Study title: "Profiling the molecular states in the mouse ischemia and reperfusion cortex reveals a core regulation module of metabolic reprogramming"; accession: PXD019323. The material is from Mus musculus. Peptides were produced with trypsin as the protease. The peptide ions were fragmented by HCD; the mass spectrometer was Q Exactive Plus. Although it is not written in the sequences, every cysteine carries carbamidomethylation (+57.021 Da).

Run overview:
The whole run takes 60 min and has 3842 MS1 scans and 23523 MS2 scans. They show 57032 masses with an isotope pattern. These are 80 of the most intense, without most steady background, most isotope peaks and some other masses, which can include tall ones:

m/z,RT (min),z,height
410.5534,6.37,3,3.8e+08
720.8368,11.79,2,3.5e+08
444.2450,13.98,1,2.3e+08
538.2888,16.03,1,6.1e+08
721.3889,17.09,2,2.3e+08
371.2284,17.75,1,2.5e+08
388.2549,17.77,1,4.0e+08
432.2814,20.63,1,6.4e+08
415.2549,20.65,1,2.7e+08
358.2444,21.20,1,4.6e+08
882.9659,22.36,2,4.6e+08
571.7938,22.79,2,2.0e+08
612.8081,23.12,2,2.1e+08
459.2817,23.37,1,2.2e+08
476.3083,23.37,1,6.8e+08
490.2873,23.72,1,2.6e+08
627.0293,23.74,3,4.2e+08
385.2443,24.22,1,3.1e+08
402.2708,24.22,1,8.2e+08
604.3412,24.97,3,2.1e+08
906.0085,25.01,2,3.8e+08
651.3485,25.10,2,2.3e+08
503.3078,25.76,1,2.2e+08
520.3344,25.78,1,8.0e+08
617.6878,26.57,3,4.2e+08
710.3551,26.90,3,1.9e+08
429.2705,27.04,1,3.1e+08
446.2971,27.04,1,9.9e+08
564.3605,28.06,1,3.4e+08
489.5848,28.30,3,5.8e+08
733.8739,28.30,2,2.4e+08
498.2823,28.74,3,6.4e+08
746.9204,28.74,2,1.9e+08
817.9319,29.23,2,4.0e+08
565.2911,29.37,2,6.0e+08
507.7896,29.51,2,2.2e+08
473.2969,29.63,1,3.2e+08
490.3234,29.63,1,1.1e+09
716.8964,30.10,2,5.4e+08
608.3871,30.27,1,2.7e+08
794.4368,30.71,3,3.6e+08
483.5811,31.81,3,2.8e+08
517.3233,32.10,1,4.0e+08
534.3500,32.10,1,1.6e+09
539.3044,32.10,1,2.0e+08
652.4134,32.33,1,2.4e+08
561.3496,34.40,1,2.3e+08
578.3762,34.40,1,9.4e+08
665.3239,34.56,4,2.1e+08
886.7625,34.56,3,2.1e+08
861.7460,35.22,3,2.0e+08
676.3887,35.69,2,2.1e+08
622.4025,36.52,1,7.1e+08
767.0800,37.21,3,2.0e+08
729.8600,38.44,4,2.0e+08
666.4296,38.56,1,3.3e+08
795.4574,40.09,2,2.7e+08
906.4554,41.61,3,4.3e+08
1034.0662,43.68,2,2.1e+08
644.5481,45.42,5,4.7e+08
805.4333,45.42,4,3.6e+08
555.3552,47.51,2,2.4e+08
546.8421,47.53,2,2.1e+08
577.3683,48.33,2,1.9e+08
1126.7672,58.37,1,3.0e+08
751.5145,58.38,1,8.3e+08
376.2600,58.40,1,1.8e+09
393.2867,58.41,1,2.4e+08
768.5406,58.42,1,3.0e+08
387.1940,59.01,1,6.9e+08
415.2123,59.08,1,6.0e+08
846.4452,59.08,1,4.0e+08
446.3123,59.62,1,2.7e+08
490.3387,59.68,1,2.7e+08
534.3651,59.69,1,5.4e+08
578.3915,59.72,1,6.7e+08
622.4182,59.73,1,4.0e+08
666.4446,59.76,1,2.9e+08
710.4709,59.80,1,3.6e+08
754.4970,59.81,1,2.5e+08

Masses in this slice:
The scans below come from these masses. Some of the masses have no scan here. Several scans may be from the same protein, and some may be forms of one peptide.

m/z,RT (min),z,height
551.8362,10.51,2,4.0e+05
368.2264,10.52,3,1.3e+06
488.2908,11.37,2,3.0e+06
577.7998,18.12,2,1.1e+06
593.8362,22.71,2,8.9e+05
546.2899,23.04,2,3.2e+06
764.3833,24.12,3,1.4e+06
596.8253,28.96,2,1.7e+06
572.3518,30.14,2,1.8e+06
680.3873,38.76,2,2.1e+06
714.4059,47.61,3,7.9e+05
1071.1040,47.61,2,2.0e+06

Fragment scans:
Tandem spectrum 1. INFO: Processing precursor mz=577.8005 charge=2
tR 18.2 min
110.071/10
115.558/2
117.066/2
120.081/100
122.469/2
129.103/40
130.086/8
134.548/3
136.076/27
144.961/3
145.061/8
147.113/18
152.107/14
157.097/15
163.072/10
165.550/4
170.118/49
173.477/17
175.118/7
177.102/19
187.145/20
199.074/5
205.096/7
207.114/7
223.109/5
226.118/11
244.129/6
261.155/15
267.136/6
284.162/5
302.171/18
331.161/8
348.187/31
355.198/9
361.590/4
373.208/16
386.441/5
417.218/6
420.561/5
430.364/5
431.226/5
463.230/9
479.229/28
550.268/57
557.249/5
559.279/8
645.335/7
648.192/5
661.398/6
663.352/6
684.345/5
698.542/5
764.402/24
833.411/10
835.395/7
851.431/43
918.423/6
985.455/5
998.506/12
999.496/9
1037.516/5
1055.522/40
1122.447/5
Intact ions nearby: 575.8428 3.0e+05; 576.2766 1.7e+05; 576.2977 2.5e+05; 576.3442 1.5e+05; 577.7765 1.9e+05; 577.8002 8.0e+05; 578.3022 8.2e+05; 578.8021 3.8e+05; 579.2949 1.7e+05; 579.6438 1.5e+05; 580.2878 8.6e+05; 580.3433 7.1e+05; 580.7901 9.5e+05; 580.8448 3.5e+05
Assignment: VGFSK(hib)AMSNK [highly likely]
Assignments: [(120.081, "imm(F)"), (129.103, "a2"), (130.086, "y1-NH3"), (147.113, "y1"), (157.097, "b2"), (177.102, "int. GF-CO"), (205.096, "int. GF"), (244.129, "y2-NH3"), (261.155, "y2"), (284.162, "int. SK(hib)-H2O"), (302.171, "int. SK(hib)"), (331.161, "y3-NH3"), (348.187, "y3"), (355.198, "int. SK(hib)A-H2O"), (373.208, "int. SK(hib)A"), (417.218, "y7-H2O^2"), (479.229, "y4"), (550.268, "y5"), (764.402, "y6"), (833.411, "y7-H2O"), (851.431, "y7"), (998.506, "y8"), (1037.516, "y9-H2O"), (1055.522, "y9")]

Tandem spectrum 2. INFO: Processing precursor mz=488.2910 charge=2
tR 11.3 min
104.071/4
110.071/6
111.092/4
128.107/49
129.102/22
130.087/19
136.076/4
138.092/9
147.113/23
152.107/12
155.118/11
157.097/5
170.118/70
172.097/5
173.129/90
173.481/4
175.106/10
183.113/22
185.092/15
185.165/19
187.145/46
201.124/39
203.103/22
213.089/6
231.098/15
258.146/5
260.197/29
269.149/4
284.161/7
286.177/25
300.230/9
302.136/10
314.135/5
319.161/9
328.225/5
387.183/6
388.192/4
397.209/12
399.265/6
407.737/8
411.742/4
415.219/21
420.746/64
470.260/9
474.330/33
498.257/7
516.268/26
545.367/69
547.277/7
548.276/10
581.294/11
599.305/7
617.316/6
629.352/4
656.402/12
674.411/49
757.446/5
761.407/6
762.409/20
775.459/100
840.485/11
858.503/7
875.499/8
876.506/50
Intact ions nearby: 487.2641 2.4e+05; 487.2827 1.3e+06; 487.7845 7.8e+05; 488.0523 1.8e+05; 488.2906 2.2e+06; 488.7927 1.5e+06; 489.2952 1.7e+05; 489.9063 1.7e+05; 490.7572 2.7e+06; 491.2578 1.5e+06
Assignment: VTTEAK(hib)LK [highly likely]
Assignments: [(129.102, "y1-H2O"), (130.087, "y1-NH3"), (147.113, "y1"), (173.129, "a2"), (175.106, "int. TT-CO"), (183.113, "b2-H2O"), (185.092, "int. TT-H2O"), (201.124, "b2"), (203.103, "int. TT"), (213.089, "int. TE-H2O"), (231.098, "int. TE"), (260.197, "y2"), (284.161, "b3-H2O"), (286.177, "int. AK(hib)"), (300.230, "int. K(hib)L-CO"), (302.136, "int. TEA"), (328.225, "int. K(hib)L"), (397.209, "int. EAK(hib)-H2O"), (415.219, "int. EAK(hib)"), (474.330, "y3"), (516.268, "int. TEAK(hib)"), (545.367, "y4"), (656.402, "y5-H2O"), (674.411, "y5"), (757.446, "y6-H2O"), (775.459, "y6"), (858.503, "y7-H2O"), (876.506, "y7")]

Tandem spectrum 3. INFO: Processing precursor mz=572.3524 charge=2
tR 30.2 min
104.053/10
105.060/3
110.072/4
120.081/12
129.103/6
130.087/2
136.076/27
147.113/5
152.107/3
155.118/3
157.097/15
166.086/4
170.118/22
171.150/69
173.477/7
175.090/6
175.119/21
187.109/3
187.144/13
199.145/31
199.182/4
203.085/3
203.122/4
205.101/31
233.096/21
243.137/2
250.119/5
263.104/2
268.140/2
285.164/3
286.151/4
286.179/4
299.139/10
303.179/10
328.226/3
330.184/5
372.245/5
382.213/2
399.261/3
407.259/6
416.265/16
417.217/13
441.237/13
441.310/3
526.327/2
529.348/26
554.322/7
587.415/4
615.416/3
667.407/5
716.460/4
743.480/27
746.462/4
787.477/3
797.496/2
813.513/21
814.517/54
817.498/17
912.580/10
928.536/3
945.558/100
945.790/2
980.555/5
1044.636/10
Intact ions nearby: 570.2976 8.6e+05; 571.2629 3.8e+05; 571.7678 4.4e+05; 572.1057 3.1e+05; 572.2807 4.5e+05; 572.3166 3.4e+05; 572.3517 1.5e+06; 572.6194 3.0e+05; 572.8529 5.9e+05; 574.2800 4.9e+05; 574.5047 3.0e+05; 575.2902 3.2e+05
Assignment: VVMAK(hib)LLQR [highly likely]
Assignments: [(104.053, "imm(M)"), (171.150, "a2"), (175.090, "int. MA-CO"), (175.119, "y1"), (199.145, "b2"), (203.085, "int. MA"), (286.151, "y2-NH3"), (286.179, "int. AK(hib)"), (303.179, "y2"), (328.226, "int. K(hib)L"), (330.184, "b3"), (372.245, "y5^2"), (399.261, "int. AK(hib)L"), (416.265, "y3"), (417.217, "int. MAK(hib)"), (441.310, "int. K(hib)LL"), (529.348, "y4"), (743.480, "y5"), (797.496, "y6-NH3"), (814.517, "y6"), (928.536, "y7-NH3"), (945.558, "y7"), (1044.636, "y8")]

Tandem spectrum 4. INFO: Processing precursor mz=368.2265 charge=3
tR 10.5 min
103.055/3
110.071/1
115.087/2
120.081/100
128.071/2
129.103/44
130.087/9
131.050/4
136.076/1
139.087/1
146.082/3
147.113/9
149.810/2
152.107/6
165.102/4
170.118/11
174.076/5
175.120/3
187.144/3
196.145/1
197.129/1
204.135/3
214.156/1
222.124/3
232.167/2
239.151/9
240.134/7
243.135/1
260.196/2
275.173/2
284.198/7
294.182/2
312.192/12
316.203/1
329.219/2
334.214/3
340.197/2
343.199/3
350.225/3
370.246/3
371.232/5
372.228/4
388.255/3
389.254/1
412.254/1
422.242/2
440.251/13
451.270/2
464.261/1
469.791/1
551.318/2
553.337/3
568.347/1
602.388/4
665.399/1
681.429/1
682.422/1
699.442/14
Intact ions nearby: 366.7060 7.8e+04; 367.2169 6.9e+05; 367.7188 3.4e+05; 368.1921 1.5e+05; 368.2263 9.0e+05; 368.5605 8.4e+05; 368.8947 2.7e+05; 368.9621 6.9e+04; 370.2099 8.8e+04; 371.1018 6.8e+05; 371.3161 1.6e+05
Assignment: FQKPK(hib)QLK [highly likely]
Assignments: [(120.081, "imm(F)"), (129.103, "y1-H2O"), (130.087, "y1-NH3"), (147.113, "y1"), (260.196, "y2"), (284.198, "int. PK(hib)-CO"), (312.192, "int. PK(hib)"), (343.199, "int. K(hib)Q"), (350.225, "y5^2"), (370.246, "y3-H2O"), (371.232, "y3-NH3"), (388.255, "y3"), (422.242, "b6^2"), (440.251, "int. PK(hib)Q"), (469.791, "y7-NH3^2"), (553.337, "int. PK(hib)QL"), (568.347, "int. QKPK(hib)"), (602.388, "y4"), (682.422, "y5-NH3"), (699.442, "y5")]

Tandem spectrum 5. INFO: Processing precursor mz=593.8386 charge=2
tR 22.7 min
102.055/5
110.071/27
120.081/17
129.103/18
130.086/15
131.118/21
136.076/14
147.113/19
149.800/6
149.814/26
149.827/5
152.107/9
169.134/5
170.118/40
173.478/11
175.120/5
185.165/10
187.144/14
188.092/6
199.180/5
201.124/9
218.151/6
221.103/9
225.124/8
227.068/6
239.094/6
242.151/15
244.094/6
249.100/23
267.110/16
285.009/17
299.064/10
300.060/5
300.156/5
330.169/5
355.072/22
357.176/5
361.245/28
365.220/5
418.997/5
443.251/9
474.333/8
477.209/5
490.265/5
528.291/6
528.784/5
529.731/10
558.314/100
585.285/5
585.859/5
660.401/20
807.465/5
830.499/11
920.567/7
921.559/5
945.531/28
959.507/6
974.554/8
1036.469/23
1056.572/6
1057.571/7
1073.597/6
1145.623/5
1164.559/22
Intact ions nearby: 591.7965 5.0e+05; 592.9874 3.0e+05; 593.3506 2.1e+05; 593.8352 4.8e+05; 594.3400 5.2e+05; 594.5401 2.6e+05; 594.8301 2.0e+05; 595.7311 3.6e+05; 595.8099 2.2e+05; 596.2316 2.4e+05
Assignment: IQDGLGELK(hib)K [highly likely]
Assignments: [(102.055, "imm(E)"), (129.103, "y1-H2O"), (130.086, "y1-NH3"), (147.113, "y1"), (225.124, "b2-NH3"), (242.151, "b2"), (300.156, "int. LGE"), (357.176, "b3"), (361.245, "y2"), (474.333, "y3"), (528.291, "y9-H2O^2"), (528.784, "y9-NH3^2"), (660.401, "y5"), (830.499, "y7"), (945.531, "y8"), (1056.572, "y9-NH3"), (1057.571, "y9-NH3 isotope"), (1073.597, "y9")]

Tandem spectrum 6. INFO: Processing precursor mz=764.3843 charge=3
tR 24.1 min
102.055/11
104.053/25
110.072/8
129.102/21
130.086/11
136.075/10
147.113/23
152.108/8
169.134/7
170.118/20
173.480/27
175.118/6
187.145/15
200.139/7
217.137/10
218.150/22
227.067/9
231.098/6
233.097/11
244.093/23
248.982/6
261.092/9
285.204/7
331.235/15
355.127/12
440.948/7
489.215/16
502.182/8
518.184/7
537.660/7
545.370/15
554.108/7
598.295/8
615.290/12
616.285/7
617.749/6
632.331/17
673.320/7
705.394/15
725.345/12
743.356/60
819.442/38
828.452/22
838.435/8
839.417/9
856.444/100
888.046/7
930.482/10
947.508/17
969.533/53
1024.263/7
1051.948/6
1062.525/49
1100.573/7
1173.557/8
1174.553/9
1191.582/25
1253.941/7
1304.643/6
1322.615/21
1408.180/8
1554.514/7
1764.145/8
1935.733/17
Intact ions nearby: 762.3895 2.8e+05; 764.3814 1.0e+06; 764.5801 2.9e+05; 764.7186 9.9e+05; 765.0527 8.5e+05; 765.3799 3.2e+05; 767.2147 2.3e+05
Assignment: KLEEDQIIMEDQNCK(hib)LAK [highly likely]
Assignments: [(102.055, "imm(E)"), (104.053, "imm(M)"), (129.102, "y1-H2O"), (130.086, "y1-NH3"), (147.113, "y1"), (200.139, "y2-H2O"), (218.150, "y2"), (233.097, "int. ME-CO"), (244.093, "int. DQ"), (261.092, "int. ME"), (331.235, "y3"), (489.215, "int. NCK(hib)"), (502.182, "int. EEDQ"), (545.370, "y4"), (615.290, "b5"), (705.394, "y5"), (725.345, "b6-H2O"), (743.356, "b6"), (819.442, "y6"), (828.452, "a7"), (838.435, "b7-H2O"), (839.417, "b7-NH3"), (856.444, "b7"), (930.482, "y7-NH3"), (947.508, "y7"), (969.533, "b8"), (1062.525, "y8"), (1100.573, "b9"), (1173.557, "y9-H2O"), (1174.553, "y9-NH3"), (1191.582, "y9"), (1322.615, "y10")]

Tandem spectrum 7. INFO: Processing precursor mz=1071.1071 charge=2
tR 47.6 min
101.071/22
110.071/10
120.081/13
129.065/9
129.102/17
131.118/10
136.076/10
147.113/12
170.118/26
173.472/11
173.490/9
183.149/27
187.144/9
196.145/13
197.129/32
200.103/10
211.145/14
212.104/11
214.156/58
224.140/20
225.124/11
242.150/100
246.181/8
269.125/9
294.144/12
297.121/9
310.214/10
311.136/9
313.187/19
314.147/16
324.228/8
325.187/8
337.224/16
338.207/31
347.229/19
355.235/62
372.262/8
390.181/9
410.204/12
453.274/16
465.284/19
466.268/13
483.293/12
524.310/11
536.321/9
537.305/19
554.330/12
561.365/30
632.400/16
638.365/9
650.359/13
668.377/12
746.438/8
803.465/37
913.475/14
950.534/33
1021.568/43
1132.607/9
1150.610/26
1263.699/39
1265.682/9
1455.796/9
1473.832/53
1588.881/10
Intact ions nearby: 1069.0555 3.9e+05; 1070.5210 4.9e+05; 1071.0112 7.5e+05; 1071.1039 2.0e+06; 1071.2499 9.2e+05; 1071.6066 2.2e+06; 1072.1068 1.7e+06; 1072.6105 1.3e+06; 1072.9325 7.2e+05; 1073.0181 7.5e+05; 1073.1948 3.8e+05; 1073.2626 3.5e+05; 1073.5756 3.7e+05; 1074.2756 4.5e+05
Assignment: QLLQANPILEAFGNAK(hib)TVK [highly likely]
Assignments: [(101.071, "a1"), (120.081, "imm(F)"), (129.102, "y1-H2O"), (147.113, "y1"), (183.149, "int. PI-CO"), (200.103, "int. QA"), (211.145, "int. PI"), (212.104, "int. NP"), (214.156, "a2"), (224.140, "b2-H2O"), (225.124, "b2-NH3"), (242.150, "b2"), (246.181, "y2"), (313.187, "int. LQA"), (314.147, "int. QAN"), (324.228, "int. PIL"), (325.187, "int. NPI"), (337.224, "b3-H2O"), (338.207, "b3-NH3"), (347.229, "y3"), (355.235, "b3"), (390.181, "int. AFGN"), (453.274, "int. PILE"), (465.284, "b4-H2O"), (466.268, "b4-NH3"), (483.293, "b4"), (524.310, "int. PILEA"), (536.321, "b5-H2O"), (537.305, "b5-NH3"), (554.330, "b5"), (561.365, "y4"), (632.400, "y5"), (650.359, "b6-H2O"), (668.377, "b6"), (746.438, "y6"), (803.465, "y7"), (950.534, "y8"), (1021.568, "y9"), (1132.607, "y10-H2O"), (1150.610, "y10"), (1263.699, "y11"), (1473.832, "y13")]

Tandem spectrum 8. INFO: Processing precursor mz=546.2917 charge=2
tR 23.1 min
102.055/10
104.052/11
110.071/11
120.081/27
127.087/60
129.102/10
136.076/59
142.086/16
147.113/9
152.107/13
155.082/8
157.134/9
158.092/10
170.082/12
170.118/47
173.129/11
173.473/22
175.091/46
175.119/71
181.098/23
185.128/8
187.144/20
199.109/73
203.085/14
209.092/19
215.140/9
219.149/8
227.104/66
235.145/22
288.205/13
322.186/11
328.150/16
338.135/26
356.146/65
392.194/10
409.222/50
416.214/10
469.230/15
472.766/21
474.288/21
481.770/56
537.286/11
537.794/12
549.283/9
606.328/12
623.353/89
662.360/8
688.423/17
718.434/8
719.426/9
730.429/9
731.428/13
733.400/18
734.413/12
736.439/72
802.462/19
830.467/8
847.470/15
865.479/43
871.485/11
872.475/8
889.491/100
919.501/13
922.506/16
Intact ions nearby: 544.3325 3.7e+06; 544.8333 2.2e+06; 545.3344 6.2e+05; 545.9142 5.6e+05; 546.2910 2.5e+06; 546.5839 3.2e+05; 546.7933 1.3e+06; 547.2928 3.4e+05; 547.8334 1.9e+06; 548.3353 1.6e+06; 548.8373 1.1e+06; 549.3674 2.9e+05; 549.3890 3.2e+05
Assignment: AMSNK(hib)WIR [highly likely]
Assignments: [(104.052, "imm(M)"), (158.092, "y1-NH3"), (175.091, "a2"), (175.119, "y1"), (203.085, "b2"), (288.205, "y2"), (416.214, "int. SNK(hib)"), (474.288, "y3"), (537.286, "precursor-H2O^2"), (688.423, "y4"), (802.462, "y5"), (871.485, "y6-H2O"), (872.475, "y6-NH3"), (889.491, "y6")]

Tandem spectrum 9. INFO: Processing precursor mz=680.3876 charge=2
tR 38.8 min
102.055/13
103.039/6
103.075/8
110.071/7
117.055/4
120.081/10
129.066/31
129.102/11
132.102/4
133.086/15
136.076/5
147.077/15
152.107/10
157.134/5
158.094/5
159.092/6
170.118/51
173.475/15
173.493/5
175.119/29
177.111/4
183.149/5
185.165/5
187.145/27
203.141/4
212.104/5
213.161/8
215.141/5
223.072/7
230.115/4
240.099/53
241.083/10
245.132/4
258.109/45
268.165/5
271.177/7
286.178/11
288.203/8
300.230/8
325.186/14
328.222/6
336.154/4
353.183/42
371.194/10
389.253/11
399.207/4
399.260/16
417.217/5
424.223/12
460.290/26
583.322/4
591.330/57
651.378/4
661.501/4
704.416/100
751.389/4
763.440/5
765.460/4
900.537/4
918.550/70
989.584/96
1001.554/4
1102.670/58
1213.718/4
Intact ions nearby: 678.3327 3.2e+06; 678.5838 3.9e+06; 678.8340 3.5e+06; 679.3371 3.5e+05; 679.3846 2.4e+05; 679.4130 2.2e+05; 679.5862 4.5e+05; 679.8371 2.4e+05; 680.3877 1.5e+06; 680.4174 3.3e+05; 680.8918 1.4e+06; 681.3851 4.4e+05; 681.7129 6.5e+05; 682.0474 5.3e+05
Assignment: EQLAK(hib)LMATLR [highly likely]
Assignments: [(102.055, "a1"), (158.094, "y1-NH3"), (175.119, "y1"), (187.145, "int. TL-CO"), (215.141, "int. TL"), (230.115, "a2"), (240.099, "b2-H2O"), (241.083, "b2-NH3"), (245.132, "int. LM"), (258.109, "b2"), (271.177, "y2-NH3"), (286.178, "int. AK(hib)"), (288.203, "y2"), (300.230, "int. K(hib)L-CO"), (328.222, "int. K(hib)L"), (353.183, "b3-H2O"), (371.194, "b3"), (389.253, "y3"), (399.260, "int. LAK(hib)"), (417.217, "int. LMAT"), (424.223, "b4-H2O"), (460.290, "y4"), (591.330, "y5"), (704.416, "y6"), (900.537, "y7-H2O"), (918.550, "y7"), (989.584, "y8"), (1102.670, "y9")]

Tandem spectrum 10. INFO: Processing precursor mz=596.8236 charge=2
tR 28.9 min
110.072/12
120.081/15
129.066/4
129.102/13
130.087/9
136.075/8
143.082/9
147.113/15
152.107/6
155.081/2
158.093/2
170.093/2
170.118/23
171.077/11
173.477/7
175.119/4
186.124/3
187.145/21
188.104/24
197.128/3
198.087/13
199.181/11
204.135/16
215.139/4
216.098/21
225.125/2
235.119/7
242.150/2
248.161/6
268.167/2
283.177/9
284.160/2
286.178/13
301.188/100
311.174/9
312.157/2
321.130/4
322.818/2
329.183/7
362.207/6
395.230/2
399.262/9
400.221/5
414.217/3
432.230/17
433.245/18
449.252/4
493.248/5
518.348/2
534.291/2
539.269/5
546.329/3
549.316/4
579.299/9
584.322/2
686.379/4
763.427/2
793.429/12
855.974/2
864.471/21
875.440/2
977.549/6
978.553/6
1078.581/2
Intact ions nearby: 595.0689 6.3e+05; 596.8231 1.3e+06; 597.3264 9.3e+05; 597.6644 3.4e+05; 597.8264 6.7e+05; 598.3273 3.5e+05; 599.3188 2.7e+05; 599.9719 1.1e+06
Assignment: NTLAK(hib)FMPGK [highly likely]
Assignments: [(120.081, "imm(F)"), (129.102, "y1-H2O"), (130.087, "y1-NH3"), (147.113, "y1"), (155.081, "int. PG"), (186.124, "y2-H2O"), (187.145, "int. TL-CO"), (188.104, "a2"), (197.128, "int. TL-H2O"), (198.087, "b2-H2O"), (204.135, "y2"), (215.139, "int. TL"), (216.098, "b2"), (283.177, "y3-H2O"), (284.160, "y3-NH3"), (286.178, "int. AK(hib)"), (301.188, "y3"), (311.174, "b3-H2O"), (312.157, "b3-NH3"), (329.183, "b3"), (362.207, "int. K(hib)F"), (399.262, "int. LAK(hib)"), (400.221, "b4"), (414.217, "y4-H2O"), (432.230, "y4"), (433.245, "int. AK(hib)F"), (493.248, "int. K(hib)FM"), (546.329, "int. LAK(hib)F"), (579.299, "y5"), (793.429, "y6"), (864.471, "y7"), (875.440, "b7-NH3"), (977.549, "y8"), (978.553, "y8 isotope")]

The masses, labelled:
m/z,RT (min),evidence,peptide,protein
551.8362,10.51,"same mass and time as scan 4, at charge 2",FQKPK(hib)QLK,Myh9 (or a close relative)
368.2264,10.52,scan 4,FQKPK(hib)QLK,Myh9 (or a close relative)
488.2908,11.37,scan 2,VTTEAK(hib)LK,Myh9
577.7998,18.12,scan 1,VGFSK(hib)AMSNK,Farsa
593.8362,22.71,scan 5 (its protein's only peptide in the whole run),IQDGLGELK(hib)K,Cul1 (rests on one peptide)
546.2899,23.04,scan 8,AMSNK(hib)WIR,Farsa
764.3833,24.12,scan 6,KLEEDQIIMEDQNCK(hib)LAK,Myh9
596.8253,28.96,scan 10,NTLAK(hib)FMPGK,Cyp46a1
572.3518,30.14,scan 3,VVMAK(hib)LLQR,Cyp46a1
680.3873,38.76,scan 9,EQLAK(hib)LMATLR,Myh9
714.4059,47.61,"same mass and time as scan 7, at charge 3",QLLQANPILEAFGNAK(hib)TVK,Myh9 (or a close relative)
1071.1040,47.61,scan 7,QLLQANPILEAFGNAK(hib)TVK,Myh9 (or a close relative)

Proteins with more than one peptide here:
- Scans 1 and 8: 2 peptides of Phenylalanine--tRNA ligase alpha subunit (Farsa, Q8C0C7). These scans cover residues 102-114 of its 508 residues.
- Scans 2, 4, 6, 7 and 9: 5 peptides of Myosin-9 (Myh9, Q8VDD5). These scans cover residues 210-228, 556-563, 652-662 and 967-992 of its 1960 residues. 2 of the peptides could also come from a close relative.
- Scans 3 and 10: 2 peptides of Cholesterol 24-hydroxylase (Cyp46a1, Q9WVK8). These scans cover residues 227-236 and 449-457 of its 500 residues.